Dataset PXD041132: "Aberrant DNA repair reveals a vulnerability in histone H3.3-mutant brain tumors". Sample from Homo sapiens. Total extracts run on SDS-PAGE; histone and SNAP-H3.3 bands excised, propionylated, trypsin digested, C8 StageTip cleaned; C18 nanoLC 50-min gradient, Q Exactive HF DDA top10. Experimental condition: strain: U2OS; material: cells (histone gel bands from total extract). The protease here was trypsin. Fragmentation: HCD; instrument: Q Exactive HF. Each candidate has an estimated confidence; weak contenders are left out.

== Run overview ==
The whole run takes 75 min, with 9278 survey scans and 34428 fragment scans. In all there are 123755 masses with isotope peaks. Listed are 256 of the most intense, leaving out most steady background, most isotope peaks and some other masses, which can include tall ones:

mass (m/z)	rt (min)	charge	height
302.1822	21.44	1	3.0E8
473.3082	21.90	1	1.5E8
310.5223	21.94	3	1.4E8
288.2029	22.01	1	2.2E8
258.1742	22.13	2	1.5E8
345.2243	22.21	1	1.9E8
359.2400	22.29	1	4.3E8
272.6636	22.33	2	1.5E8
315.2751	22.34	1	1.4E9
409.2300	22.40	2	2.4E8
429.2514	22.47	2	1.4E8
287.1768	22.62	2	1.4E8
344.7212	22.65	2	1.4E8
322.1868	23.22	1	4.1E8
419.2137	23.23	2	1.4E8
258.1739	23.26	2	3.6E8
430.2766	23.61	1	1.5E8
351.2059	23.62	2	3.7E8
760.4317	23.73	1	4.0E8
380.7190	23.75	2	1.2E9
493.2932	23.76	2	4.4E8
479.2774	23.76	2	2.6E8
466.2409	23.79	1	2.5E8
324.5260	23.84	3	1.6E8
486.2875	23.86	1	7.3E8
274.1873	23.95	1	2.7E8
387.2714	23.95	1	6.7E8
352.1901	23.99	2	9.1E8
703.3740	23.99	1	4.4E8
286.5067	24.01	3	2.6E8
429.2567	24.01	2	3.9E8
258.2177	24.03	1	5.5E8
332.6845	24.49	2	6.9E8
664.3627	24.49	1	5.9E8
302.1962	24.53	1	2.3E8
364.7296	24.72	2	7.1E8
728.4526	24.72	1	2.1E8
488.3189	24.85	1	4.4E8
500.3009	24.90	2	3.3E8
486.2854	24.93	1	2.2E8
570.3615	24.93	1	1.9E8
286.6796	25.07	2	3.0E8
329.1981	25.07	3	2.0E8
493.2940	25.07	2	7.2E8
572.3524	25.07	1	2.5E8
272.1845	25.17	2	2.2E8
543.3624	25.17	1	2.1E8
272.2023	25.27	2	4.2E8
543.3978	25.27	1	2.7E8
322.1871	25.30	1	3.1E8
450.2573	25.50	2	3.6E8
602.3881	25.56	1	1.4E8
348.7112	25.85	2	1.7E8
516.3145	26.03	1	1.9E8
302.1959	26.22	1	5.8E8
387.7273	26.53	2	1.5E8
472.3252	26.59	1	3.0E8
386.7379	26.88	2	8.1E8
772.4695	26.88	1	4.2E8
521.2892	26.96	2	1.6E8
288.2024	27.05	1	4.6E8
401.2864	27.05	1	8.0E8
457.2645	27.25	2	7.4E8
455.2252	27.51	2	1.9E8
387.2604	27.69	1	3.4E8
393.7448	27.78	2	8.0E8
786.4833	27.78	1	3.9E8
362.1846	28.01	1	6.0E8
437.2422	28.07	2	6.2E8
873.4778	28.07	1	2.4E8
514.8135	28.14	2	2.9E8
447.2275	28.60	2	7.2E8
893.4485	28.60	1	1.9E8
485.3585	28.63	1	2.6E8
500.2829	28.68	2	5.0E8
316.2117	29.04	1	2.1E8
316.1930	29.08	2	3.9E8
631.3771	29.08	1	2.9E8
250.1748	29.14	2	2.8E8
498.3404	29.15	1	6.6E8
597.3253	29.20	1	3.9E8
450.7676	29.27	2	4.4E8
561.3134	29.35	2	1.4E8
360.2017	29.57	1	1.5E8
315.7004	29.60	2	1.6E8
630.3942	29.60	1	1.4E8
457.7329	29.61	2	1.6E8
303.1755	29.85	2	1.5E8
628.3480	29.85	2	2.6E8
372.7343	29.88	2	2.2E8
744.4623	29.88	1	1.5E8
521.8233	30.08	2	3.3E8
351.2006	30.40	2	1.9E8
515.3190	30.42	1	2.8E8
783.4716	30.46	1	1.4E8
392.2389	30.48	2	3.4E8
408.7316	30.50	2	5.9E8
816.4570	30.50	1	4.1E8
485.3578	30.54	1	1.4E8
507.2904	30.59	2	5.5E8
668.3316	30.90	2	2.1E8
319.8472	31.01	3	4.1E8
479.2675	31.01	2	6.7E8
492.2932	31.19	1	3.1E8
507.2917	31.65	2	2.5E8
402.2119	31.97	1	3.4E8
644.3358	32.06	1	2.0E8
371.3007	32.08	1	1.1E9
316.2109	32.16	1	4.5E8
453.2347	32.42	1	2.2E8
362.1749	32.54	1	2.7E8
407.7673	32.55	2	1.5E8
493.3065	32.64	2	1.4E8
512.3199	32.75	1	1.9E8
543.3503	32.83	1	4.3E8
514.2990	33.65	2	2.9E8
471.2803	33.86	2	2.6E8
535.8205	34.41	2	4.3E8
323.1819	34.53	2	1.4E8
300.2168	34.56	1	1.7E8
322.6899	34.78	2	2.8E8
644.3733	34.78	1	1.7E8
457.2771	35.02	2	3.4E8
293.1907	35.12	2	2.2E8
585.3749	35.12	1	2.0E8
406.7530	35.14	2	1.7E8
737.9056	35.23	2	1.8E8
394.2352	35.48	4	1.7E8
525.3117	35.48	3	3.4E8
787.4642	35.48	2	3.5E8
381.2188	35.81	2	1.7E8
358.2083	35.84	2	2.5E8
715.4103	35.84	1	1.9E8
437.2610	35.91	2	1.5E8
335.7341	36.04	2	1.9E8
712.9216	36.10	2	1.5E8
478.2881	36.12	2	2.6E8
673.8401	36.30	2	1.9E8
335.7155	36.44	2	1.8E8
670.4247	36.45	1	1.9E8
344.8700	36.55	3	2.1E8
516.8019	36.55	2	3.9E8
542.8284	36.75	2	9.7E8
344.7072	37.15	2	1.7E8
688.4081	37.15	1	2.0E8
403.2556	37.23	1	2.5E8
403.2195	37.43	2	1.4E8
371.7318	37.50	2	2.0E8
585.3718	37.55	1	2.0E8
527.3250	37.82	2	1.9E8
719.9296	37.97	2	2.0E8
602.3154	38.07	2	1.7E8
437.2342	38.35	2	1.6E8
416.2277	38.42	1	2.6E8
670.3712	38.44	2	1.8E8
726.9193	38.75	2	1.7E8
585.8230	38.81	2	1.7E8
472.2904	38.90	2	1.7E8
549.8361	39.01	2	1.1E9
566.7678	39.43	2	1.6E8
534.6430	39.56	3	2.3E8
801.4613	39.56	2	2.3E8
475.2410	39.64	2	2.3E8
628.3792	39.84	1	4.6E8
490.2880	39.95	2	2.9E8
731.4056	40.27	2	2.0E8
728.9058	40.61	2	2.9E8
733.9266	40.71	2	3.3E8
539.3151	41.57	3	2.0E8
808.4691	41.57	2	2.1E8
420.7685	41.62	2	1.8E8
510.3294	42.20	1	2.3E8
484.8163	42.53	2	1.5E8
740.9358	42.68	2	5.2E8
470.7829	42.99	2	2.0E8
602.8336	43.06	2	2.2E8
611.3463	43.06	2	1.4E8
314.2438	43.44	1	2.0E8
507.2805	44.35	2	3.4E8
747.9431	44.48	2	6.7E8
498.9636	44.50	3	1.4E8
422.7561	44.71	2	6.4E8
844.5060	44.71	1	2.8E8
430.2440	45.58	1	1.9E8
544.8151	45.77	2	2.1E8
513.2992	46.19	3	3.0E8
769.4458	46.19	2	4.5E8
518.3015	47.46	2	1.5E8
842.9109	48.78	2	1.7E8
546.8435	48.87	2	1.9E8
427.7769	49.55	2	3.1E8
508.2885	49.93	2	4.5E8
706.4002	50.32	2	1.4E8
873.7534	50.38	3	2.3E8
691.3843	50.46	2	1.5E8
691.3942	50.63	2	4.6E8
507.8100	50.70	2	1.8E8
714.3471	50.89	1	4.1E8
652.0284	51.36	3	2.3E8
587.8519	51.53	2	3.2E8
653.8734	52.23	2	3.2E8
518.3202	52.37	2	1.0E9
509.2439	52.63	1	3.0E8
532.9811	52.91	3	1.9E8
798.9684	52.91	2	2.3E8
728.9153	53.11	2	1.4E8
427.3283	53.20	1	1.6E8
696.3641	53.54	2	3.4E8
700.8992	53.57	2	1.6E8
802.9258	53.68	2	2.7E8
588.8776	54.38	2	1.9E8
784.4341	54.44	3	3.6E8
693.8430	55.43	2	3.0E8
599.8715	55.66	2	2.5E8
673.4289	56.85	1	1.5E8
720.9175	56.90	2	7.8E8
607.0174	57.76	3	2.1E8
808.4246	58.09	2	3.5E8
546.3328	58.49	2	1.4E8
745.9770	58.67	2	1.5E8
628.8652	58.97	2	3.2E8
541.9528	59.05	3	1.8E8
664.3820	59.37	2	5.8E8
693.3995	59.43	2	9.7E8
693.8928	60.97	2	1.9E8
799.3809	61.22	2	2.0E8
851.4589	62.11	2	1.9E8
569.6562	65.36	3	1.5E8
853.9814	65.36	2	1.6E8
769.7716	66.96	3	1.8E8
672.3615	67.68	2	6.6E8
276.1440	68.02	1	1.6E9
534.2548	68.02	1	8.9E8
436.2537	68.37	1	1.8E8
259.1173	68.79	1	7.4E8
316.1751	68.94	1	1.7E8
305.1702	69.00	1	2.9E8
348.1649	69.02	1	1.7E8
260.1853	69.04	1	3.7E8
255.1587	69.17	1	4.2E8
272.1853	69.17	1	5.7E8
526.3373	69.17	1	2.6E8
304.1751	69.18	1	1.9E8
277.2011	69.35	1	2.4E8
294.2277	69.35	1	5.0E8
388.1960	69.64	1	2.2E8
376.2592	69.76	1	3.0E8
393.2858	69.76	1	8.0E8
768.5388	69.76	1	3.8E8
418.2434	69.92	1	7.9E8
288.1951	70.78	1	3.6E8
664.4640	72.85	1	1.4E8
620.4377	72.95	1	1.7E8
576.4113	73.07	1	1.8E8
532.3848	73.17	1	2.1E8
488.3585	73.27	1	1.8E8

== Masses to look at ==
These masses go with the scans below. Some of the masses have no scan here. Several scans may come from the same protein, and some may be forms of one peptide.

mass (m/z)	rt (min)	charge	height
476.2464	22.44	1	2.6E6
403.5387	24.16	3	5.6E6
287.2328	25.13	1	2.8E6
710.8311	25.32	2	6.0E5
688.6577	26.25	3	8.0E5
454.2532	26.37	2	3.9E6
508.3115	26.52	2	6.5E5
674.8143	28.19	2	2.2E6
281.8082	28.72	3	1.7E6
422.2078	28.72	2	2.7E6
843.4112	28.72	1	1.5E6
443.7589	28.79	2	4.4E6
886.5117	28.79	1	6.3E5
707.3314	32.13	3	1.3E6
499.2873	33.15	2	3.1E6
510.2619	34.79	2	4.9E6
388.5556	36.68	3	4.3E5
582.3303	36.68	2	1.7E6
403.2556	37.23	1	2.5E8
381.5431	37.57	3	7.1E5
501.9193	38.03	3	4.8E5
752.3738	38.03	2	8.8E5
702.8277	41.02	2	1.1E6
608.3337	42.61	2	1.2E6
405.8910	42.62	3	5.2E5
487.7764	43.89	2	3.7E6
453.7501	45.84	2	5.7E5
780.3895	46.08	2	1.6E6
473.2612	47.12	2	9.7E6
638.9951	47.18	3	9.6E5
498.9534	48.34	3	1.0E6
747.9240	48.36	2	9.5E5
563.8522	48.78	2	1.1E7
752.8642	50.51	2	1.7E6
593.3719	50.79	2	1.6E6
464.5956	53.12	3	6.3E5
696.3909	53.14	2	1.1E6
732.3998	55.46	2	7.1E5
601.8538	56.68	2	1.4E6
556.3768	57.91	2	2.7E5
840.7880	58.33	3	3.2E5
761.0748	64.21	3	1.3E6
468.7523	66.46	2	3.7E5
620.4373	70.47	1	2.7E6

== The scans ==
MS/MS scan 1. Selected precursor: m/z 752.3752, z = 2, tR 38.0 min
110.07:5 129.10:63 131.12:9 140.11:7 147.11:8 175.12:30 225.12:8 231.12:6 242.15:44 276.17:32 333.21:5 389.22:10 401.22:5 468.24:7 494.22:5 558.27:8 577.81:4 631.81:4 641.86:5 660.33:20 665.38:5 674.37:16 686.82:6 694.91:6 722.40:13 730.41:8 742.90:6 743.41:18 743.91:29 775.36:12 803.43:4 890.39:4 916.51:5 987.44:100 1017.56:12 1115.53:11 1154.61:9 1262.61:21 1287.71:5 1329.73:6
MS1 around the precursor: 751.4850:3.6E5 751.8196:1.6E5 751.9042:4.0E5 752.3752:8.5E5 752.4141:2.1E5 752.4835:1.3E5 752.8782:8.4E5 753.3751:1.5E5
Ion assignments:
- 175.12: y1
- 401.22: y3
- 660.33: y6
- 775.36: y7
- 890.39: y8
- 987.44: y9
- 494.22: y9++
- 1115.53: y10
- 558.27: y10++
- 1262.61: y11
- 631.81: y11++
- 242.15: b2
- 389.22: b3
- 225.12: b2-NH3
- 276.17: int FK
Top candidate: IQFKPDDGTTPER - almost certain
Protein: Far upstream element-binding protein 1 (FUBP1, Q96AE4)

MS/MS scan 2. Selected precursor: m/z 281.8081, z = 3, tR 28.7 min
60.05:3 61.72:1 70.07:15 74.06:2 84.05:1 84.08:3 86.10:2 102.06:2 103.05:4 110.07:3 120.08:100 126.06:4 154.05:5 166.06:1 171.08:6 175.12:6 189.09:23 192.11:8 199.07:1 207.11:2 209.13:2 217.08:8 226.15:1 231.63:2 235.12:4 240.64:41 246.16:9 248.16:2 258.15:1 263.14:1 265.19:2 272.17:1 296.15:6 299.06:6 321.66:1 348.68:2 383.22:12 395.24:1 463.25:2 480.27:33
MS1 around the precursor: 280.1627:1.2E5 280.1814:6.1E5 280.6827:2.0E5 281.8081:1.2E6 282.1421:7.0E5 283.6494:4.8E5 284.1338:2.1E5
Ion assignments:
- 175.12: y1
- 246.16: y2
- 383.22: y3
- 192.11: y3++
- 480.27: y4
- 240.64: y4++
- 348.68: y6++
- 463.25: y4-NH3
- 296.15: y5-H2O++
- 207.11: a2
- 189.09: int SE-CO
- 199.07: int SE-H2O
- 217.08: int SE
- 235.12: int PH
- 60.05: imm S
- 70.07: imm P
- 84.05: imm E-H2O
- 102.06: imm E
- 110.07: imm H
- 120.08: imm F
Top candidate: FSEPHAR - highly likely
Protein: cAMP-dependent protein kinase catalytic subunit alpha (PRKACA, P17612) (or a close relative)

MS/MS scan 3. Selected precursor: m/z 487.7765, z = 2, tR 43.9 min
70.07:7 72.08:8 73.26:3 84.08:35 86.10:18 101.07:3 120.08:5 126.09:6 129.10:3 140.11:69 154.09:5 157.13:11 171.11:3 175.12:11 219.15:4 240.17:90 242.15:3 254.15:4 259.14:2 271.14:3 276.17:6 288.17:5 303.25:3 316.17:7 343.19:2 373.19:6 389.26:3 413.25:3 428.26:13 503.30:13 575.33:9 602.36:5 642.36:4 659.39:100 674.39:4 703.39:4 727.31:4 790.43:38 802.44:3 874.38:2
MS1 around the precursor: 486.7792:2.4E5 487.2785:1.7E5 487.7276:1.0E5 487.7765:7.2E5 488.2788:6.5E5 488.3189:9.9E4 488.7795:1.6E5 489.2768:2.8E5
Ion assignments:
- 175.12: y1
- 276.17: y2
- 389.26: y3
- 503.30: y4
- 602.36: y5
- 659.39: y6
- 790.43: y7
- 316.17: b2
- 373.19: b3
- 259.14: y2-NH3
- 642.36: y6-NH3
- 157.13: a1
- 288.17: a2
- 271.14: int GVN
- 72.08: imm V
- 86.10: imm L/I
Top candidate: K(+56.03)MGVNLTR - highly likely; (+56.03)-KMGVNLTR - less likely
Protein: Pyrroline-5-carboxylate reductase 2 (PYCR2, Q96C36)

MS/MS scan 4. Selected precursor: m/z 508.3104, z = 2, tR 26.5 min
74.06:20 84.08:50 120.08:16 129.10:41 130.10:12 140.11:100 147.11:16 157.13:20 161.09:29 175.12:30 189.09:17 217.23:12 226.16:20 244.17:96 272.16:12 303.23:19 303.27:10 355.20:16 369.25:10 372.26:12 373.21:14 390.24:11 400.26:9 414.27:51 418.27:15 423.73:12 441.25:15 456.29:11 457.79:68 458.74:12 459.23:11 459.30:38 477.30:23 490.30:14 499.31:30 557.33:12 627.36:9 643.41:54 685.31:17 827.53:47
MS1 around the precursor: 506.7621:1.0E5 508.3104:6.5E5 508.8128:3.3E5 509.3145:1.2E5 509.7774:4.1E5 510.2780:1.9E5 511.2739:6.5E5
Ion assignments:
- 147.11: y1
- 244.17: y2
- 372.26: y3
- 459.30: y4
- 643.41: y5
- 827.53: y6
- 414.27: y6++
- 457.79: y7++
- 189.09: b2
- 373.21: b3
- 557.33: b4
- 129.10: y1-H2O
- 226.16: y2-H2O
- 355.20: b3-H2O
- 74.06: a1
- 161.09: a2
- 499.31: precursor-H2O++
- 272.16: int SK(+56.03)
- 369.25: int K(+56.03)K(+56.03)
- 400.26: int K(+56.03)SK
- 456.29: int SK(+56.03)K(+56.03)
- 84.08: imm K-NH3
Top candidate: TSK(+56.03)K(+56.03)SKPK - highly likely
Protein: Core histone macro-H2A.2 (MACROH2A2, Q9P0M6)

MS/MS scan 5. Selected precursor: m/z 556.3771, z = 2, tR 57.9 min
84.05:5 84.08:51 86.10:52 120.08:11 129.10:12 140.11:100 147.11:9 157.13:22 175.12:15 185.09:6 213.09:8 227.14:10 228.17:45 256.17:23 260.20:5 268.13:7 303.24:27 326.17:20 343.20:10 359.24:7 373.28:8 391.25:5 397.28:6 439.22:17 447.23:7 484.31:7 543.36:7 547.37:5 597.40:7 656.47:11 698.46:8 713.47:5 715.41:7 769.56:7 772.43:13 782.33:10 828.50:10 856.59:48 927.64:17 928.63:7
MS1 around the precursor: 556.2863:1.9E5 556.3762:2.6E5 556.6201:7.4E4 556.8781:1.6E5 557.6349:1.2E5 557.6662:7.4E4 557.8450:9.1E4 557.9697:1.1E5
Ion assignments:
- 147.11: y1
- 260.20: y2
- 373.28: y3
- 656.47: y5
- 769.56: y6
- 856.59: y7
- 256.17: b2
- 343.20: b3
- 129.10: y1-H2O
- 326.17: b3-NH3
- 157.13: a1
- 228.17: a2
- 547.37: precursor-H2O++
- 397.28: int LVK(+56.03)
- 484.31: int SLVK(+56.03)
- 84.08: imm K-NH3
- 86.10: imm L/I
Top candidate: K(+56.03)ASLVK(+56.03)LIK - highly likely
Protein: Tubulin--tyrosine ligase (TTL, Q8NG68)

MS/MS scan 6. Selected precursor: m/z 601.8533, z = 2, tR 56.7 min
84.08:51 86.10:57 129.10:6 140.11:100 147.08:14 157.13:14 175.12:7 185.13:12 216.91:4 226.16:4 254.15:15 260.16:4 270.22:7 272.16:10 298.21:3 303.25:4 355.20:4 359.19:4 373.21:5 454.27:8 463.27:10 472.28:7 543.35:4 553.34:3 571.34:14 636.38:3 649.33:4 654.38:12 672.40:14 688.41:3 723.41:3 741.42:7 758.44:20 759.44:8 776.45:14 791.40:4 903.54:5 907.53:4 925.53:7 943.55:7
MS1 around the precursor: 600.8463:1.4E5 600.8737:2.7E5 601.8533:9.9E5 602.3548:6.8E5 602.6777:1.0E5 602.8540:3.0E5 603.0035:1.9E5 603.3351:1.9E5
Ion assignments:
- 147.08: y2
- 260.16: y3
- 185.13: b1
- 272.16: b2
- 359.19: b3
- 472.28: b4
- 571.34: b5
- 672.40: b6
- 943.55: b8
- 254.15: b2-H2O
- 454.27: b4-H2O
- 553.34: b5-H2O
- 654.38: b6-H2O
- 741.42: b7-H2O
- 925.53: b8-H2O
- 463.27: b8-H2O++
- 157.13: a1
- 543.35: a5
- 270.22: int K(+56.03)L-CO
- 298.21: int K(+56.03)L
- 355.20: int TSK(+56.03)-H2O
- 373.21: int TSK(+56.03)
- 84.08: imm K-NH3
- 86.10: imm L/I
Top candidate: (+56.03)-KSSLVTSK(+56.03)LAG - highly likely
Protein: Alpha-endosulfine (ENSA, O43768)

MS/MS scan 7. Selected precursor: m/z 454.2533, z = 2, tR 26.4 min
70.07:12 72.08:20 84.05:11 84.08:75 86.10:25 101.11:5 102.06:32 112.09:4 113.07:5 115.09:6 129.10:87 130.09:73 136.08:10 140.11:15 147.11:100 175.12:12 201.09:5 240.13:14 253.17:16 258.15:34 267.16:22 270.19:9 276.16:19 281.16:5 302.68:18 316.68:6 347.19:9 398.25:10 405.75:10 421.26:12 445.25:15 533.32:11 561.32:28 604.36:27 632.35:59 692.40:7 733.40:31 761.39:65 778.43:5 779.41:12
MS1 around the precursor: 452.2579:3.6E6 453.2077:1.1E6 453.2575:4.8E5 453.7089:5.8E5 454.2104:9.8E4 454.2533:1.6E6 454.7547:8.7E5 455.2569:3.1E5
Ion assignments:
- 147.11: y1
- 276.16: y2
- 347.19: y3
- 270.19: b2
- 398.25: b3
- 561.32: b4
- 281.16: b4++
- 632.35: b5
- 316.68: b5++
- 761.39: b6
- 129.10: y1-H2O
- 130.09: y1-NH3
- 258.15: y2-H2O
- 253.17: b2-NH3
- 533.32: a4
- 604.36: a5
- 733.40: a6
- 445.25: precursor-H2O++
- 201.09: int AE
- 84.05: imm E-H2O
- 84.08: imm K-NH3
- 86.10: imm L/I
- 101.11: imm K
- 102.06: imm E
- 112.09: imm R-NH3
- 136.08: imm Y
Top candidate: LRQYAEK - almost certain
Protein: Elongation factor 1-delta (EEF1D, P29692)

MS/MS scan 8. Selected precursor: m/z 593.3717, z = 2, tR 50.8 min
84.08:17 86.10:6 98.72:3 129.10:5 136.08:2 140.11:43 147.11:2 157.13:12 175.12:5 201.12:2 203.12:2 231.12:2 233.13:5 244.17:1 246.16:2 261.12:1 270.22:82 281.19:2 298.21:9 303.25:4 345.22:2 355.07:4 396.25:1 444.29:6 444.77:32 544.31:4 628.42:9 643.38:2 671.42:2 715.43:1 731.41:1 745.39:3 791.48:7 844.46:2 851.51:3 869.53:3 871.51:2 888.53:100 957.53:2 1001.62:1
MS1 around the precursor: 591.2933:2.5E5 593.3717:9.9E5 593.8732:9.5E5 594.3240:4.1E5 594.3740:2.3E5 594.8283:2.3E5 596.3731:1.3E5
Ion assignments:
- 175.12: y1
- 246.16: y2
- 345.22: y3
- 444.29: y4
- 628.42: y5
- 791.48: y6
- 396.25: y6++
- 888.53: y7
- 444.77: y7++
- 1001.62: y8
- 298.21: b2
- 871.51: y7-NH3
- 281.19: b2-NH3
- 157.13: a1
- 270.22: a2
- 233.13: int PY-CO
- 261.12: int PY
- 544.31: int PYK(+56.03)V
- 643.38: int PYK(+56.03)VV
- 86.10: imm L/I
- 136.08: imm Y
Top candidate: K(+56.03)IPYK(+56.03)VVAR - highly likely
Protein: UDP-glucose 4-epimerase (GALE, Q14376)

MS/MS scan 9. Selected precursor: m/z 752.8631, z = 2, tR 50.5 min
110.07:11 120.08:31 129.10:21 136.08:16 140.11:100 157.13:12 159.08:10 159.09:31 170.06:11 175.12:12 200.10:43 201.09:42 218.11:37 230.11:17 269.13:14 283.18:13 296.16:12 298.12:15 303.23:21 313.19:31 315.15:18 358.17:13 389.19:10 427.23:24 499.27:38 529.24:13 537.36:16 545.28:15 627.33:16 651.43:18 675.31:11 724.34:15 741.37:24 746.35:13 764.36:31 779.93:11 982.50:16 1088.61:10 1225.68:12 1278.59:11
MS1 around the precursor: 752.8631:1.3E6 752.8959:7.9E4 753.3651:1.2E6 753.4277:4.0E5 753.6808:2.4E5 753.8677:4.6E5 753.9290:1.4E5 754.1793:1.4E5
Ion assignments:
- 218.11: y2
- 764.36: y8
- 315.15: b2
- 499.27: b3
- 627.33: b4
- 741.37: b5
- 200.10: y2-H2O
- 201.09: y2-NH3
- 358.17: y4-H2O
- 746.35: y8-H2O
- 298.12: b2-NH3
- 724.34: b5-NH3
- 389.19: int PSGF
- 427.23: int K(+56.03)QN
- 120.08: imm F
- 159.09: imm W
Top candidate: WQK(+56.03)QNPSGFGTQA - about even
Protein: UDP-glucose 4-epimerase (GALE, Q14376), if the peptide is right

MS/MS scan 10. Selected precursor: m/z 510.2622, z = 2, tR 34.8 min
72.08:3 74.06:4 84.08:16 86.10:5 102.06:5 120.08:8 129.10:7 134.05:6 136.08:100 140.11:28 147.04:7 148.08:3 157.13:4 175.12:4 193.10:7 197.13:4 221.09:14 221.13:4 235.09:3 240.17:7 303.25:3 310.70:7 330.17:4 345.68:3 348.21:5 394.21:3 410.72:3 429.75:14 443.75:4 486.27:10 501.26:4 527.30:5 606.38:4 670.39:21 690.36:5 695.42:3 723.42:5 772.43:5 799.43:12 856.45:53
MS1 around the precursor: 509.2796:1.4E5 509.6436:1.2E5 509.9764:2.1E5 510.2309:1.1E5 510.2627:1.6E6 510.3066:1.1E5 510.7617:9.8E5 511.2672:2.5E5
Ion assignments:
- 134.05: y1
- 330.17: y3
- 486.27: y4
- 670.39: y5
- 799.43: y6
- 856.45: y7
- 221.09: b2
- 690.36: b5
- 345.68: b5++
- 394.21: b6++
- 443.75: b7++
- 193.10: a2
- 501.26: precursor-H2O++
- 197.13: int PV
- 527.30: int GEK(+56.03)R
- 72.08: imm V
- 102.06: imm E
- 136.08: imm Y
Top candidate: YGEK(+56.03)RPVD - highly likely
Protein: Ubiquitin-conjugating enzyme E2 L3 (UBE2L3, P68036) (or a close relative)

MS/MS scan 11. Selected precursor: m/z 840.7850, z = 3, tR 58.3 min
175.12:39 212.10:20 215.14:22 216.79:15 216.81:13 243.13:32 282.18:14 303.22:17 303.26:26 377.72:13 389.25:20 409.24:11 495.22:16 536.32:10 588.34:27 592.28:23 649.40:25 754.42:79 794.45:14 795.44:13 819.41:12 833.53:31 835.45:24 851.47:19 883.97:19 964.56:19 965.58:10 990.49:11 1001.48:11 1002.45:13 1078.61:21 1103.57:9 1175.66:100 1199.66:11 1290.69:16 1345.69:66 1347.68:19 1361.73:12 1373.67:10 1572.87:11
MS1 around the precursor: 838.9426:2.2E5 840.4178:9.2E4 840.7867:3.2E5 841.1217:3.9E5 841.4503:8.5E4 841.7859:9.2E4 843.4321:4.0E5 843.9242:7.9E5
Ion assignments:
- 175.12: y1
- 389.25: y3
- 536.32: y4
- 649.40: y5
- 833.53: y6
- 964.56: y7
- 1078.61: y8
- 1175.66: y9
- 588.34: y9++
- 1290.69: y10
- 1361.73: y11
- 835.45: y14++
- 883.97: y15++
- 243.13: b2
- 754.42: b6
- 377.72: b6++
- 851.47: b7
- 1345.69: b12
- 215.14: a2
- 212.10: int NP
- 495.22: int PPNAD
- 592.28: int PPPNAD
Top candidate: IELQRNPPPNADPNMK(+56.03)LFTIR - highly likely
Protein: Far upstream element-binding protein 1 (FUBP1, Q96AE4)

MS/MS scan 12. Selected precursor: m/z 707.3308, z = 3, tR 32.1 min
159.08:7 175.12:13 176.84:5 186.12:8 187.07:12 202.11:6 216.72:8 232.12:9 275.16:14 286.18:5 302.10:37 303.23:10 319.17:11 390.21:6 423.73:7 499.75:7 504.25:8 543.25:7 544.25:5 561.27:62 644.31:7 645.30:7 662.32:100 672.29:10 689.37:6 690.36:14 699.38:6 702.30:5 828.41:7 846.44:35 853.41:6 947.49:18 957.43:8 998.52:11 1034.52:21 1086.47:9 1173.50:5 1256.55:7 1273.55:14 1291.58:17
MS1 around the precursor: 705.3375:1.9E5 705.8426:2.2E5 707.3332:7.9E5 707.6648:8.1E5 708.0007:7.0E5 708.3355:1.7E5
Ion assignments:
- 175.12: y1
- 319.17: y3
- 390.21: y4
- 504.25: y5
- 561.27: y6
- 662.32: y7
- 846.44: y8
- 423.73: y8++
- 947.49: y9
- 1034.52: y10
- 853.41: y17++
- 187.07: b2
- 302.10: b3
- 957.43: b10
- 1086.47: b11
- 1173.50: b12
- 544.25: y6-NH3
- 644.31: y7-H2O
- 1256.55: b13-H2O
- 159.08: a2
- 186.12: int GK
- 286.18: int TK(+56.03)
Top candidate: ADDLGKGGNEESTK(+56.03)TGNAGSR - highly likely
Protein: Superoxide dismutase [Cu-Zn] (SOD1, P00441)

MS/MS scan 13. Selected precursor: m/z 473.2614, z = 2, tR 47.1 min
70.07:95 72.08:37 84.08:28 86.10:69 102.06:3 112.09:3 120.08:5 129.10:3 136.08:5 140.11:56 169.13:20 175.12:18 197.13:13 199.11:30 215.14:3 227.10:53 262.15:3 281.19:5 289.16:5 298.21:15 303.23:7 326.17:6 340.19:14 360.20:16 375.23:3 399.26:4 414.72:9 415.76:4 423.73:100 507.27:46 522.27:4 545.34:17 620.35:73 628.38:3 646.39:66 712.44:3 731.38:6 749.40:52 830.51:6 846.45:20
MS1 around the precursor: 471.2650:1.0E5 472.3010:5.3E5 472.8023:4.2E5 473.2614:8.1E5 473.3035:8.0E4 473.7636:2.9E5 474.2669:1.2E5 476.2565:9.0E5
Ion assignments:
- 175.12: y1
- 289.16: y2
- 360.20: y3
- 507.27: y4
- 620.35: y5
- 749.40: y6
- 846.45: y7
- 423.73: y7++
- 197.13: b2
- 326.17: b3
- 731.38: y6-H2O
- 414.72: y7-H2O++
- 169.13: a2
- 199.11: int PE-CO
- 227.10: int PE
- 340.19: int PEL
- 70.07: imm P
- 72.08: imm V
- 86.10: imm L/I
- 102.06: imm E
- 112.09: imm R-NH3
- 120.08: imm F
Top candidate: VPELFANR - almost certain
Protein: Regulator of chromosome condensation (RCC1, P18754)

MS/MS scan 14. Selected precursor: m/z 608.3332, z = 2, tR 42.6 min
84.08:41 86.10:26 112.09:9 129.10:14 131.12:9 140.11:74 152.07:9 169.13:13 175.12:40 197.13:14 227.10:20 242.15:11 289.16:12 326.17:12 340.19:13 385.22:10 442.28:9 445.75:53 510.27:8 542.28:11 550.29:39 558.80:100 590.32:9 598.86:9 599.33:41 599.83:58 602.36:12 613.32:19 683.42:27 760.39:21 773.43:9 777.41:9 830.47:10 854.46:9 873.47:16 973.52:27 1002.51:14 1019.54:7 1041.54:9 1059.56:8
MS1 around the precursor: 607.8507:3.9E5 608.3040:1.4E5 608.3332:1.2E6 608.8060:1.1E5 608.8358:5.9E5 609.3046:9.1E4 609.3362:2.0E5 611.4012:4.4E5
Relative to scan 13, the neutral mass is about 270.14 Da heavier. Recurring here: that scan's b2, b3 and y1. Moved by the same mass, divided by the ion's charge: that scan's y4 to 777.41 (y7 here), y6 to 1019.54 (y9 here), y7++ to 558.80 (y10++ here).
Ion assignments:
- 175.12: y1
- 289.16: y3
- 777.41: y7
- 445.75: y8++
- 1019.54: y9
- 510.27: y9++
- 558.80: y10++
- 197.13: b2
- 326.17: b3
- 1041.54: b10
- 542.28: y5-NH3
- 613.32: y6-NH3
- 760.39: y7-NH3
- 873.47: y8-NH3
- 1002.51: y9-NH3
- 550.29: y10-NH3++
- 169.13: a2
- 599.33: precursor-H2O++
- 599.83: precursor-NH3++
- 227.10: int PE
- 340.19: int PEL
- 86.10: imm L/I
- 112.09: imm R-NH3
Top candidate: VPELFANRGGR - almost certain
Protein: Regulator of chromosome condensation (RCC1, P18754)

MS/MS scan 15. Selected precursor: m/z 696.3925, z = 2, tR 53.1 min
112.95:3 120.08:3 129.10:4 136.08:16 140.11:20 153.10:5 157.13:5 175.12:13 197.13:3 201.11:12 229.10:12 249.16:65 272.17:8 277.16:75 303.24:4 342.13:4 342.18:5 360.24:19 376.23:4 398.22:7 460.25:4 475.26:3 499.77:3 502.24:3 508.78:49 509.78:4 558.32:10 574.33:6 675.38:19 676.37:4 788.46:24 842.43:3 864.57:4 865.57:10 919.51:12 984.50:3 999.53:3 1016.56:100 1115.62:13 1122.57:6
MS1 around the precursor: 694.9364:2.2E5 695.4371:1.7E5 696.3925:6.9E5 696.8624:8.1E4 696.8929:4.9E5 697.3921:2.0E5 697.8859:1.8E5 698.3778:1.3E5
Ion assignments:
- 175.12: y1
- 360.24: y3
- 475.26: y4
- 675.38: y6
- 788.46: y7
- 919.51: y8
- 460.25: y8++
- 1016.56: y9
- 508.78: y9++
- 1115.62: y10
- 558.32: y10++
- 277.16: b2
- 376.23: b3
- 999.53: y9-NH3
- 499.77: y9-H2O++
- 249.16: a2
- 197.13: int VP
- 201.11: int PM-CO
- 229.10: int PM
- 342.18: int PML
- 136.08: imm Y
Top candidate: YIVPMLTVDGKR - almost certain
Protein: Aldo-keto reductase family 1 member A1 (AKR1A1, P14550)

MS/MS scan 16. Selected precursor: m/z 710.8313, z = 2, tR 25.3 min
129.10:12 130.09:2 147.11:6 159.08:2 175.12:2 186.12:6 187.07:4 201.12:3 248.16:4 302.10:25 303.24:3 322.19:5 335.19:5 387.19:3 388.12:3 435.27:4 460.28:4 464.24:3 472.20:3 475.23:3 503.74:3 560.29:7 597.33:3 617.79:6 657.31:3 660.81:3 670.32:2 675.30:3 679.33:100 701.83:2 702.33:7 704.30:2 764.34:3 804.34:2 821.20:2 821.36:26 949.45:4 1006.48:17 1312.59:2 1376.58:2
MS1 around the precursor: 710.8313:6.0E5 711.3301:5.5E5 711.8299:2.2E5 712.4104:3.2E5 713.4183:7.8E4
Relative to scan 12, the neutral mass is about 699.32 Da lighter. Recurring here: scan 12's b2 and b3. Moved by the same mass, divided by the ion's charge: that scan's y9 to 248.16 (y2 here), y10 to 335.19 (y3 here), y17++ to 503.74 (y10++ here).
Ion assignments:
- 147.11: y1
- 248.16: y2
- 335.19: y3
- 464.24: y4
- 764.34: y7
- 821.36: y8
- 949.45: y9
- 475.23: y9++
- 1006.48: y10
- 503.74: y10++
- 560.29: y11++
- 617.79: y12++
- 675.30: y13++
- 187.07: b2
- 302.10: b3
- 472.20: b5
- 657.31: b7
- 129.10: y1-H2O
- 130.09: y1-NH3
- 804.34: y8-NH3
- 159.08: a2
- 701.83: precursor-H2O++
- 702.33: precursor-NH3++
- 186.12: int GK
Top candidate: ADDLGKGGNEESTK - almost certain
Protein: Superoxide dismutase [Cu-Zn] (SOD1, P00441)

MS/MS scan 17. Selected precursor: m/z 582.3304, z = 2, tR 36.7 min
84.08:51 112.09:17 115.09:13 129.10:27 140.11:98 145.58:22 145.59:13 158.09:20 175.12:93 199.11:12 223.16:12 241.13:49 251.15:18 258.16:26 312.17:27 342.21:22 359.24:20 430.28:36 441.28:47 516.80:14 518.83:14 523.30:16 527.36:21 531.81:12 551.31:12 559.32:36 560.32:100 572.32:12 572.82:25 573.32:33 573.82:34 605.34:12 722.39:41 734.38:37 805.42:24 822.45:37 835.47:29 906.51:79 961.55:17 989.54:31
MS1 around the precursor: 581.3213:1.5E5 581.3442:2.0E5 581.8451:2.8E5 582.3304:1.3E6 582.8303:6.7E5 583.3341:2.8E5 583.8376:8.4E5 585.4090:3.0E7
Ion assignments:
- 175.12: y1
- 359.24: y2
- 430.28: y3
- 559.32: y4
- 722.39: y5
- 835.47: y6
- 906.51: y7
- 531.81: y8++
- 258.16: b2
- 605.34: b5
- 734.38: b6
- 805.42: b7
- 989.54: b8
- 158.09: y1-NH3
- 342.21: y2-NH3
- 523.30: y8-NH3++
- 241.13: b2-NH3
- 312.17: b3-NH3
- 961.55: a8
- 573.32: precursor-H2O++
- 573.82: precursor-NH3++
- 112.09: imm R-NH3
Top candidate: TRALYEAK(+56.03)R - highly likely
Protein: Integrin alpha-3 (ITGA3, P26006)

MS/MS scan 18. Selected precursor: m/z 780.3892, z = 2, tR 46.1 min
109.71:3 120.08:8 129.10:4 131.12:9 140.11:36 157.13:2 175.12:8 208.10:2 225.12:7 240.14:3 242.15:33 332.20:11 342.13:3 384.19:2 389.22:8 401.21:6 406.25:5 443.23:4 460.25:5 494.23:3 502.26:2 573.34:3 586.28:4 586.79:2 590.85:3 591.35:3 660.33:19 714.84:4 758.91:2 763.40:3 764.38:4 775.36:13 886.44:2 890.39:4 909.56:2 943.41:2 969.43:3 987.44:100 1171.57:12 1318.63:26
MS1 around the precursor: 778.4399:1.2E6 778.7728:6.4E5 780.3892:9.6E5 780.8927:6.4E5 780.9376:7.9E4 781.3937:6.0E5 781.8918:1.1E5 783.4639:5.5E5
Against scan 1, this peptide measures about 56.03 Da heavier. The peaks in common include that scan's b3, y1, y3, y6, y7, y8, y9 and y9++. Moved by the same mass, divided by the ion's charge: that scan's y10 to 1171.57, y10++ to 586.28, y11 to 1318.63.
Ion assignments:
- 175.12: y1
- 401.21: y3
- 502.26: y4
- 660.33: y6
- 775.36: y7
- 890.39: y8
- 987.44: y9
- 494.23: y9++
- 1171.57: y10
- 586.28: y10++
- 1318.63: y11
- 242.15: b2
- 389.22: b3
- 573.34: b4
- 384.19: y3-NH3
- 969.43: y9-H2O
- 714.84: y12-H2O++
- 225.12: b2-NH3
- 332.20: int FK(+56.03)
- 460.25: int QFK(+56.03)
- 120.08: imm F
Top candidate: IQFK(+56.03)PDDGTTPER - highly likely
Protein: Far upstream element-binding protein 1 (FUBP1, Q96AE4)

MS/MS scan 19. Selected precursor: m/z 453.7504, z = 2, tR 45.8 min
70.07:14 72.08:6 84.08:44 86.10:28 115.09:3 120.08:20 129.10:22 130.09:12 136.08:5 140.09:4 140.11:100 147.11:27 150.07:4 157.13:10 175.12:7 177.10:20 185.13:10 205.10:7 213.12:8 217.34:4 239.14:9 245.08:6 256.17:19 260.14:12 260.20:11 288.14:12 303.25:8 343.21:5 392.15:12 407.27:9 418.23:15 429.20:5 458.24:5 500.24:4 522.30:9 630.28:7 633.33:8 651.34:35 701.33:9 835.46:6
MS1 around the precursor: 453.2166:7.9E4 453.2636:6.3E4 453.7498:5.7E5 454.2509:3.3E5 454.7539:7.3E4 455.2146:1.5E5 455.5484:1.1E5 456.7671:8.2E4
Ion assignments:
- 147.11: y1
- 260.20: y2
- 407.27: y3
- 522.30: y4
- 651.34: y5
- 835.46: y6
- 418.23: y6++
- 256.17: b2
- 500.24: b4
- 129.10: y1-H2O
- 130.09: y1-NH3
- 633.33: y5-H2O
- 239.14: b2-NH3
- 630.28: b5-NH3
- 392.15: int EDF
- 429.20: int K(+56.03)ED
- 84.08: imm K-NH3
- 86.10: imm L/I
- 120.08: imm F
Top candidate: AK(+56.03)EDFLK - highly likely
Protein: cAMP-dependent protein kinase catalytic subunit alpha (PRKACA, P17612) (or a close relative)

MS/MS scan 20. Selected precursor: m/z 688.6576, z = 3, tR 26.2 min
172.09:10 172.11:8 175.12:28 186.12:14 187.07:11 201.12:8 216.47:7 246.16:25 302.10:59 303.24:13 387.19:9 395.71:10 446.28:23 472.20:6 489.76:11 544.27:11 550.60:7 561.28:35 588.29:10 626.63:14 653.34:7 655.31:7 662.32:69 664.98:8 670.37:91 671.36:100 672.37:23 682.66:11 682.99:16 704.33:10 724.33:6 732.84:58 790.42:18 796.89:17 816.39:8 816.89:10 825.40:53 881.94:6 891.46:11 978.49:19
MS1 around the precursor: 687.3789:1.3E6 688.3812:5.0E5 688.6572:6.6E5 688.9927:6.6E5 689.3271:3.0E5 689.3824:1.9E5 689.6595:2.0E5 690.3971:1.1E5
Relative to scan 12, this peptide measures about 56.02 Da lighter. Recurring here: that scan's b2, b3, y1, y6 and y7. Shifted by that mass, divided by the ion's charge: scan 12's y8 to 790.42, y8++ to 395.71, y9 to 891.46, y10 to 978.49, y17++ to 825.40.
Ion assignments:
- 175.12: y1
- 561.28: y6
- 662.32: y7
- 790.42: y8
- 395.71: y8++
- 891.46: y9
- 978.49: y10
- 489.76: y10++
- 704.33: y14++
- 732.84: y15++
- 796.89: y16++
- 825.40: y17++
- 881.94: y18++
- 588.29: y18+++
- 626.63: y19+++
- 664.98: y20+++
- 187.07: b2
- 302.10: b3
- 472.20: b5
- 724.33: y15-NH3++
- 816.39: y17-H2O++
- 816.89: y17-NH3++
- 682.66: precursor-H2O+++
- 682.99: precursor-NH3+++
- 186.12: int GK
Top candidate: ADDLGKGGNEESTKTGNAGSR - almost certain
Protein: Superoxide dismutase [Cu-Zn] (SOD1, P00441)

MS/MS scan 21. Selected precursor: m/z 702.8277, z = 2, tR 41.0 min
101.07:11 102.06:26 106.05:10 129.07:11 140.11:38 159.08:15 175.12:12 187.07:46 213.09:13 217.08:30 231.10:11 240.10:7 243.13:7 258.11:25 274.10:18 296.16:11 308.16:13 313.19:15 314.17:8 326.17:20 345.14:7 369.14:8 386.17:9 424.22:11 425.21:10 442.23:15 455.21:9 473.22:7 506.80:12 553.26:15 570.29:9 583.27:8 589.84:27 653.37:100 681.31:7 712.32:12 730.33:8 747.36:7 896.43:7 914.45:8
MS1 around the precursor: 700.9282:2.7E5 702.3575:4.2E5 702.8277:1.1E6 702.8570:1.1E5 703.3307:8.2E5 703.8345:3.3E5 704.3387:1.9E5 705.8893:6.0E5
Ion assignments:
- 106.05: y1
- 231.10: b2
- 473.22: b4
- 730.33: b6
- 914.45: b7
- 217.08: y2-H2O
- 274.10: y3-H2O
- 345.14: y4-H2O
- 213.09: b2-H2O
- 326.17: b3-H2O
- 455.21: b4-H2O
- 583.27: b5-H2O
- 712.32: b6-H2O
- 896.43: b7-H2O
- 102.06: a1
- 240.10: int AGE-H2O
- 258.11: int AGE
- 386.17: int QAGE
- 424.22: int QEK(+56.03)-H2O
- 442.23: int QEK(+56.03)
- 570.29: int QEK(+56.03)Q
- 101.07: imm Q
Top candidate: ETIEQEK(+56.03)QAGES - about even
Protein: Thymosin beta-4 (TMSB4X, P62328), if the peptide is right

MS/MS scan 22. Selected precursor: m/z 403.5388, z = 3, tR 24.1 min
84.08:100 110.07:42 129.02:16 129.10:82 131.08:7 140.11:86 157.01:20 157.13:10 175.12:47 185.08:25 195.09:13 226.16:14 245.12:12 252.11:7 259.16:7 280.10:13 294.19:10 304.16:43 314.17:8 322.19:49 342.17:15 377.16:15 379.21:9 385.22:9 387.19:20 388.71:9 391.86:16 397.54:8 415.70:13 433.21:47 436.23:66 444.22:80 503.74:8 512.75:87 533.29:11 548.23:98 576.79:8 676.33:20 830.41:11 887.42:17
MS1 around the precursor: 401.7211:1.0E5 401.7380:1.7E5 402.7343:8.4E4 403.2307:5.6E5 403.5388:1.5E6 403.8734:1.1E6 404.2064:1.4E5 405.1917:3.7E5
Ion assignments:
- 175.12: y1
- 304.16: y2
- 433.21: y3
- 548.23: y4
- 676.33: y5
- 387.19: y6++
- 830.41: y7
- 415.70: y7++
- 887.42: y8
- 444.22: y8++
- 512.75: y9++
- 342.17: y9+++
- 322.19: b2
- 379.21: b3
- 436.23: b4
- 533.29: b5
- 388.71: b7++
- 503.74: y9-H2O++
- 157.13: a1
- 294.19: a2
- 397.54: precursor-H2O+++
- 195.09: int HG
- 226.16: int PK
- 252.11: int HGG
- 84.08: imm K-NH3
- 110.07: imm H
Top candidate: K(+56.03)HGGPKDEER - more likely than not; (+56.03)-KHGGPKDEER - less likely
Protein: Superoxide dismutase [Cu-Zn] (SOD1, P00441)

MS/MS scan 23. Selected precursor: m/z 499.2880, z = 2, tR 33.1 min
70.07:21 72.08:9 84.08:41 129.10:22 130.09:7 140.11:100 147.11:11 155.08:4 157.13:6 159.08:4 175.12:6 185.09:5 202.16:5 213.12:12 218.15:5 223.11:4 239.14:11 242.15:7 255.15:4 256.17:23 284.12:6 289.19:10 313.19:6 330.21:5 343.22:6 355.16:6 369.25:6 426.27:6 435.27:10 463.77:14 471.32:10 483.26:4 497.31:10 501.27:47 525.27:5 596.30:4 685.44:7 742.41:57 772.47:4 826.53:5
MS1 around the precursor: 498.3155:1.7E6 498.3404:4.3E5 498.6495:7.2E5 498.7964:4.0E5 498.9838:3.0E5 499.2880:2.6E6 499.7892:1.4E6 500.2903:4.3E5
Ion assignments:
- 147.11: y1
- 218.15: y2
- 289.19: y3
- 501.27: y5
- 742.41: y7
- 463.77: y8++
- 256.17: b2
- 313.19: b3
- 497.31: b4
- 129.10: y1-H2O
- 130.09: y1-NH3
- 483.26: y5-H2O
- 239.14: b2-NH3
- 242.15: int K(+56.03)G
- 284.12: int PDA
- 426.27: int K(+56.03)GK(+56.03)
- 70.07: imm P
- 84.08: imm K-NH3
Top candidate: AK(+56.03)GK(+56.03)PDAAK - highly likely
Protein: High mobility group protein B1 (HMGB1, P09429)

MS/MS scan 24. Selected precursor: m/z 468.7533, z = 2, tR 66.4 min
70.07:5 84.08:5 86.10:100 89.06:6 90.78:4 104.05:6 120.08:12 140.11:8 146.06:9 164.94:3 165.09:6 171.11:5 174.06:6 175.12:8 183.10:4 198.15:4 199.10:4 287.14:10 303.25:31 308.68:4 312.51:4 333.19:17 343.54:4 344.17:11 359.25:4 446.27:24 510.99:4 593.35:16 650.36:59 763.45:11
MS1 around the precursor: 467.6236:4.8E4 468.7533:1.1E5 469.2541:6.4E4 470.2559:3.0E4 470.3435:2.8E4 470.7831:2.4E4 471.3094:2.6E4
Ion assignments:
- 175.12: y1
- 333.19: y3
- 446.27: y4
- 593.35: y5
- 650.36: y6
- 763.45: y7
- 174.06: b1
- 287.14: b2
- 344.17: b3
- 146.06: a1
- 171.11: int LG
- 86.10: imm L/I
- 104.05: imm M
- 120.08: imm F
Top candidate: (+42.01)-MLGFLSAR - almost certain
Protein: DNA excision repair protein ERCC-8 (ERCC8, Q13216)

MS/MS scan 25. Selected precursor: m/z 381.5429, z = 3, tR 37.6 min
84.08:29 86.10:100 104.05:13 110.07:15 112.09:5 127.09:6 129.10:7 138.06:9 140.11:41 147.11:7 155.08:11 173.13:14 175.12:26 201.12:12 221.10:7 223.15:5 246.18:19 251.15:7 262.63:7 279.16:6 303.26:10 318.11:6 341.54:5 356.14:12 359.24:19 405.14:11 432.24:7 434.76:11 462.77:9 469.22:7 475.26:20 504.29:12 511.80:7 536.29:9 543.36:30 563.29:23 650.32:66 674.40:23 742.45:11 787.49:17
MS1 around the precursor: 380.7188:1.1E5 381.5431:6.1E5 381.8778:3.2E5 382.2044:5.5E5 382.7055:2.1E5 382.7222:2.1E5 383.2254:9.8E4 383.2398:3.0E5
Ion assignments:
- 175.12: y1
- 359.24: y2
- 543.36: y3
- 674.40: y4
- 787.49: y5
- 462.77: y6++
- 536.29: y7++
- 356.14: b3
- 469.22: b4
- 504.29: y7-CH4SO++
- 155.08: b2-CH4SO
- 223.15: int HL-CO
- 251.15: int HL
- 86.10: imm L/I
- 104.05: imm M
- 110.07: imm H
- 112.09: imm R-NH3
Top candidate: AM(+15.99)HLMK(+56.03)K(+56.03)R - highly likely
Protein: Protein FAM50A (FAM50A, Q14320)

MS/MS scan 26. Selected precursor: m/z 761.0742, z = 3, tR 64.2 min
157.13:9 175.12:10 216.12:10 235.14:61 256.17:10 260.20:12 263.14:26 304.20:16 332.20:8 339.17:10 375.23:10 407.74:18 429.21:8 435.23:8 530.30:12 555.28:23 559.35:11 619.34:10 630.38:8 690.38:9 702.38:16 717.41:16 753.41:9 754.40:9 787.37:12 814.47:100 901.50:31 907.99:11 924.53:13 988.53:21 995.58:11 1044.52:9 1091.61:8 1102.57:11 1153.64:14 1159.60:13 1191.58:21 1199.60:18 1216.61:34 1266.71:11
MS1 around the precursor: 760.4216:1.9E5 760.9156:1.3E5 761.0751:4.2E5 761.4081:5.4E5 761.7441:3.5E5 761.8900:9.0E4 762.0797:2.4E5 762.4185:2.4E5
Ion assignments:
- 260.20: y2
- 375.23: y3
- 559.35: y4
- 630.38: y5
- 717.41: y6
- 814.47: y7
- 407.74: y7++
- 901.50: y8
- 988.53: y9
- 1102.57: y10
- 1159.60: y11
- 1216.61: y12
- 263.14: b2
- 1199.60: y12-NH3
- 235.14: a2
- 256.17: int AK(+56.03)
- 435.23: int ASYL
- 555.28: int PSAK(+56.03)D
Top candidate: YVASYLLAALGGNSSPSAK(+56.03)DIK - highly likely
Protein: Large ribosomal subunit protein P2 (RPLP2, P05387)

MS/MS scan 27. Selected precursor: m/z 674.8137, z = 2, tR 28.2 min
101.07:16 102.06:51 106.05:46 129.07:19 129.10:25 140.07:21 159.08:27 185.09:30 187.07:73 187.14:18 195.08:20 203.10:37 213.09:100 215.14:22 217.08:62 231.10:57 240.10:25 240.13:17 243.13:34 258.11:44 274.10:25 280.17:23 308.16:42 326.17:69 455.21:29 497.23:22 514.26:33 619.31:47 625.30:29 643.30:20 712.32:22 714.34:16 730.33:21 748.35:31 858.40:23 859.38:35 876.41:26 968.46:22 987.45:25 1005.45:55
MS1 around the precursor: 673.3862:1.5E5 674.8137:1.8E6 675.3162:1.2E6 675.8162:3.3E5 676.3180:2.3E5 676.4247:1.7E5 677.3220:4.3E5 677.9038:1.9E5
Ion assignments:
- 106.05: y1
- 619.31: y6
- 748.35: y7
- 876.41: y8
- 1005.45: y9
- 231.10: b2
- 730.33: b6
- 217.08: y2-H2O
- 274.10: y3-H2O
- 858.40: y8-H2O
- 859.38: y8-NH3
- 987.45: y9-H2O
- 213.09: b2-H2O
- 326.17: b3-H2O
- 455.21: b4-H2O
- 712.32: b6-H2O
- 968.46: b8-H2O
- 102.06: a1
- 203.10: a2
- 129.07: int AG
- 159.08: int GE-CO
- 187.07: int GE
- 187.14: int TI-CO
- 215.14: int TI
- 240.10: int EQ-H2O
- 243.13: int IE
- 258.11: int EQ
- 514.26: int QEKQ
- 101.07: imm Q
Top candidate: ETIEQEKQAGES - almost certain
Protein: Thymosin beta-4 (TMSB4X, P62328)

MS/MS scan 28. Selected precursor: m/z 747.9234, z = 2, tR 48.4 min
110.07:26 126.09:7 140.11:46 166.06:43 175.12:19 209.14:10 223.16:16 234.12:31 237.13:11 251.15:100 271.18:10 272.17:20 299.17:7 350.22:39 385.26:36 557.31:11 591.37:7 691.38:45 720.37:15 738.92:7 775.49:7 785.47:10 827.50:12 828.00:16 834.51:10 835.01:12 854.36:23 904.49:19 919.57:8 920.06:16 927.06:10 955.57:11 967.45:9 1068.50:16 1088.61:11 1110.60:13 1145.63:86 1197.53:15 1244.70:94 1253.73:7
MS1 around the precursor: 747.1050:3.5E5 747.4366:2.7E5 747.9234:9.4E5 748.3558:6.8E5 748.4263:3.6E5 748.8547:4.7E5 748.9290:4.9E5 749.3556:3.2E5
Ion assignments:
- 175.12: y1
- 272.17: y2
- 385.26: y3
- 557.31: y5
- 720.37: y6
- 904.49: y7
- 1088.61: y8
- 1145.63: y9
- 1244.70: y10
- 691.38: y11++
- 251.15: b2
- 350.22: b3
- 591.37: b5
- 775.49: b6
- 1110.60: b9
- 223.16: a2
- 738.92: precursor-H2O++
- 209.14: int HV-CO
- 237.13: int HV
- 110.07: imm H
Top candidate: IHVGK(+56.03)K(+56.03)YGDIPR - highly likely
Protein: U6 snRNA-associated Sm-like protein LSm1 (LSM1, O15116)

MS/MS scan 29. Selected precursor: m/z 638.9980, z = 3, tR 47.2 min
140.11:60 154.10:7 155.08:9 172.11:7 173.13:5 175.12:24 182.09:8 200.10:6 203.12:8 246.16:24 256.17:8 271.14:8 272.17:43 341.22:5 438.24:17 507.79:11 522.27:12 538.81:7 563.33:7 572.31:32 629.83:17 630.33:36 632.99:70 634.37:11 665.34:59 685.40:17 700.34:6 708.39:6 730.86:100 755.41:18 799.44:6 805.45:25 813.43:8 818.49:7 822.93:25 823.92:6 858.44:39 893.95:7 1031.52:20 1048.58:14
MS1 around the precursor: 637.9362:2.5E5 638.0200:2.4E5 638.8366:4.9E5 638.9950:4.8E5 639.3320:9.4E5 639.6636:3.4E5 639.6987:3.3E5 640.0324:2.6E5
Ion assignments:
- 175.12: y1
- 507.79: y8++
- 572.31: y9++
- 629.83: y10++
- 665.34: y11++
- 730.86: y12++
- 822.93: y13++
- 858.44: y14++
- 200.10: b2
- 271.14: b3
- 700.34: y5-NH3
- 813.43: y6-NH3
- 182.09: b2-H2O
- 438.24: b4-NH3
- 172.11: a2
- 632.99: precursor-H2O+++
- 256.17: int AK(+56.03)
Top candidate: QAAK(+56.03)MADEAILQERER - highly likely
Protein: Nuclear receptor coactivator 5 (NCOA5, Q9HCD5)

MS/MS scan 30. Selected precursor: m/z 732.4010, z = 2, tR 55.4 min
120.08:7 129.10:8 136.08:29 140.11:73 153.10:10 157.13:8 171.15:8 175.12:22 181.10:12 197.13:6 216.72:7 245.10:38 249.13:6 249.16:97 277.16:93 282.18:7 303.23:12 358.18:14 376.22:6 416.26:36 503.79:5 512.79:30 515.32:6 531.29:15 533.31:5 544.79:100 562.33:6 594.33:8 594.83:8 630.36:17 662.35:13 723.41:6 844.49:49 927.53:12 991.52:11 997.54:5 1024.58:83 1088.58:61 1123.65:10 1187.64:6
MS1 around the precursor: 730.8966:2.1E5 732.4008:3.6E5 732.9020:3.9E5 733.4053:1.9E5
Against scan 15, this peptide measures about 72.02 Da heavier. Shared peaks include scan 15's b2, b3 and y1. Moved by the same mass, divided by the ion's charge: scan 15's y8 to 991.52, y9 to 1088.58, y9++ to 544.79, y10 to 1187.64, y10++ to 594.33.
Ion assignments:
- 175.12: y1
- 416.26: y3
- 531.29: y4
- 630.36: y5
- 844.49: y7
- 991.52: y8
- 1088.58: y9
- 544.79: y9++
- 1187.64: y10
- 594.33: y10++
- 277.16: b2
- 376.22: b3
- 927.53: y8-CH4SO
- 1024.58: y9-CH4SO
- 512.79: y9-CH4SO++
- 1123.65: y10-CH4SO
- 562.33: y10-CH4SO++
- 249.16: a2
- 197.13: int VP
- 245.10: int PM(+15.99)
- 358.18: int PM(+15.99)L
- 136.08: imm Y
- 594.83: y10++ isotope
Top candidate: YIVPM(+15.99)LTVDGK(+56.03)R - highly likely
Protein: Aldo-keto reductase family 1 member A1 (AKR1A1, P14550)

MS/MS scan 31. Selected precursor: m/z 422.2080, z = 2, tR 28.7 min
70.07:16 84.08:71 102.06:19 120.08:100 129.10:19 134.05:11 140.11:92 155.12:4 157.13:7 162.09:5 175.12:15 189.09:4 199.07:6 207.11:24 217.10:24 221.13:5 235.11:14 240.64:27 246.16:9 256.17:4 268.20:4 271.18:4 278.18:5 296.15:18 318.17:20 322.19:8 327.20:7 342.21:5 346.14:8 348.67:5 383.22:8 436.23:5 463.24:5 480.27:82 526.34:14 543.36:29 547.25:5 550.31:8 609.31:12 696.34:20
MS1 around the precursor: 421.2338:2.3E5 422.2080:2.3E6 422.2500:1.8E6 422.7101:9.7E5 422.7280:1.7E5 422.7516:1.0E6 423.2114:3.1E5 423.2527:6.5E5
The same neutral mass as scan 2, at another charge and at about the same time. Recurring here: scan 2's y1, y2, y3, y4, y4++ and y6++.
Ion assignments:
- 175.12: y1
- 246.16: y2
- 383.22: y3
- 480.27: y4
- 240.64: y4++
- 609.31: y5
- 696.34: y6
- 348.67: y6++
- 235.11: b2
- 463.24: y4-NH3
- 296.15: y5-H2O++
- 217.10: b2-H2O
- 346.14: b3-H2O
- 207.11: a2
- 70.07: imm P
- 102.06: imm E
- 120.08: imm F
Top candidate: FSEPHAR - almost certain
Protein: cAMP-dependent protein kinase catalytic subunit alpha (PRKACA, P17612) (or a close relative)

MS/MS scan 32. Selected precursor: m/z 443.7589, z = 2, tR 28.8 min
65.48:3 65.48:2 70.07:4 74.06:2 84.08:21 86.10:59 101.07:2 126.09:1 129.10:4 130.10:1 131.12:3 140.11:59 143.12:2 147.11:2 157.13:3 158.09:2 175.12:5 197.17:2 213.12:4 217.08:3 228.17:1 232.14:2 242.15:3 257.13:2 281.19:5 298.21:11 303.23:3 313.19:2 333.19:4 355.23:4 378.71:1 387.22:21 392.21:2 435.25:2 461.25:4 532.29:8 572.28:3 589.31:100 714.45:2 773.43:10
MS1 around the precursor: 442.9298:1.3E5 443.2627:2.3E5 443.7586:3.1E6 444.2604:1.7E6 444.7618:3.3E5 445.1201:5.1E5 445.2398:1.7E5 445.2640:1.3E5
Ion assignments:
- 175.12: y1
- 232.14: y2
- 333.19: y3
- 461.25: y4
- 532.29: y5
- 589.31: y6
- 773.43: y7
- 387.22: y7++
- 298.21: b2
- 355.23: b3
- 158.09: y1-NH3
- 572.28: y6-NH3
- 378.71: y7-NH3++
- 281.19: b2-NH3
- 242.15: int K(+56.03)G
- 257.13: int GAQ
- 313.19: int K(+56.03)GA
- 74.06: imm T
- 86.10: imm L/I
- 101.07: imm Q
Top candidate: LK(+56.03)GAQTGR - highly likely
Protein: V-type proton ATPase subunit D (ATP6V1D, Q9Y5K8)

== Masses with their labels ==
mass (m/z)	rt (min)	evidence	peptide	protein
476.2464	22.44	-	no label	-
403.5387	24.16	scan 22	K(+56.03)HGGPKDEER (site uncertain)	SOD1
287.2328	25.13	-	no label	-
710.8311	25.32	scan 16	ADDLGKGGNEESTK	SOD1
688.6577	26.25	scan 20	ADDLGKGGNEESTKTGNAGSR	SOD1
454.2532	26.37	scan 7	LRQYAEK	EEF1D
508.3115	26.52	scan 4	TSK(+56.03)K(+56.03)SKPK	MACROH2A2
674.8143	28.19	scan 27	ETIEQEKQAGES	TMSB4X
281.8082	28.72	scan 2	FSEPHAR	PRKACA (or a close relative)
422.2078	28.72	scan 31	FSEPHAR	PRKACA (or a close relative)
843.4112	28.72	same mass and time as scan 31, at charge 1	FSEPHAR	PRKACA (or a close relative)
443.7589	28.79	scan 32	LK(+56.03)GAQTGR	ATP6V1D
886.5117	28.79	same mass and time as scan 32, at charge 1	LK(+56.03)GAQTGR	ATP6V1D
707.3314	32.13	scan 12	ADDLGKGGNEESTK(+56.03)TGNAGSR	SOD1
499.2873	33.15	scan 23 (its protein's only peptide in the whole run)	AK(+56.03)GK(+56.03)PDAAK	HMGB1 (rests on one peptide)
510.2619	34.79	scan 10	YGEK(+56.03)RPVD	UBE2L3 (or a close relative)
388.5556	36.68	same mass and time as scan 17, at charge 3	TRALYEAK(+56.03)R	ITGA3
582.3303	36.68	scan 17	TRALYEAK(+56.03)R	ITGA3
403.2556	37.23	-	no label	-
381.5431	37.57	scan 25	AM(+15.99)HLMK(+56.03)K(+56.03)R	FAM50A
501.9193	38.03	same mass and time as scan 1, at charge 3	IQFKPDDGTTPER	FUBP1
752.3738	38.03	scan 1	IQFKPDDGTTPER	FUBP1
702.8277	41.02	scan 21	ETIEQEK(+56.03)QAGES (only a guess)	TMSB4X, if the peptide is right
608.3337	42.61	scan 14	VPELFANRGGR	RCC1
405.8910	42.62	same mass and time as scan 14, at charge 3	VPELFANRGGR	RCC1
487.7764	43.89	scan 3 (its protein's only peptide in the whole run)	K(+56.03)MGVNLTR (site uncertain)	PYCR2 (rests on one peptide)
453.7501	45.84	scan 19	AK(+56.03)EDFLK	PRKACA (or a close relative)
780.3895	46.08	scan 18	IQFK(+56.03)PDDGTTPER	FUBP1
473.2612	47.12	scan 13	VPELFANR	RCC1
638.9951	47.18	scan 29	QAAK(+56.03)MADEAILQERER	NCOA5
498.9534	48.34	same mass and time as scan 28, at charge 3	IHVGK(+56.03)K(+56.03)YGDIPR	LSM1
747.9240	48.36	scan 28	IHVGK(+56.03)K(+56.03)YGDIPR	LSM1
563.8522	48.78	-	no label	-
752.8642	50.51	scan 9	WQK(+56.03)QNPSGFGTQA (only a guess)	GALE, if the peptide is right
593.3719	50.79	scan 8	K(+56.03)IPYK(+56.03)VVAR	GALE
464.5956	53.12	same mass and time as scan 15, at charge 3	YIVPMLTVDGKR	AKR1A1
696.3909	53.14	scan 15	YIVPMLTVDGKR	AKR1A1
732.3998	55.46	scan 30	YIVPM(+15.99)LTVDGK(+56.03)R	AKR1A1
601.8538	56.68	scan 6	(+56.03)-KSSLVTSK(+56.03)LAG	ENSA
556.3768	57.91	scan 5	K(+56.03)ASLVK(+56.03)LIK	TTL
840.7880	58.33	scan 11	IELQRNPPPNADPNMK(+56.03)LFTIR	FUBP1
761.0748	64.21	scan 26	YVASYLLAALGGNSSPSAK(+56.03)DIK	RPLP2
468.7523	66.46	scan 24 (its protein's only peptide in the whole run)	(+42.01)-MLGFLSAR	ERCC8 (rests on one peptide)
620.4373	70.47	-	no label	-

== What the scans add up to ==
- Scans 1, 11 and 18: 2 peptides of Far upstream element-binding protein 1 (FUBP1, Q96AE4). These scans cover residues 309-321 and 410-430 of its 644 residues.
- Scans 2, 19 and 31: 2 peptides of cAMP-dependent protein kinase catalytic subunit alpha (PRKACA, P17612). These scans cover residues 23-29 and 139-145 of its 351 residues. Each could also come from a close relative.
- Scans 12, 16, 20 and 22: 3 peptides of Superoxide dismutase [Cu-Zn] (SOD1, P00441). These scans cover residues 71-80 and 124-144 of its 154 residues.
- Scans 13 and 14: 2 peptides of Regulator of chromosome condensation (RCC1, P18754). These scans cover residues 207-217 of its 421 residues.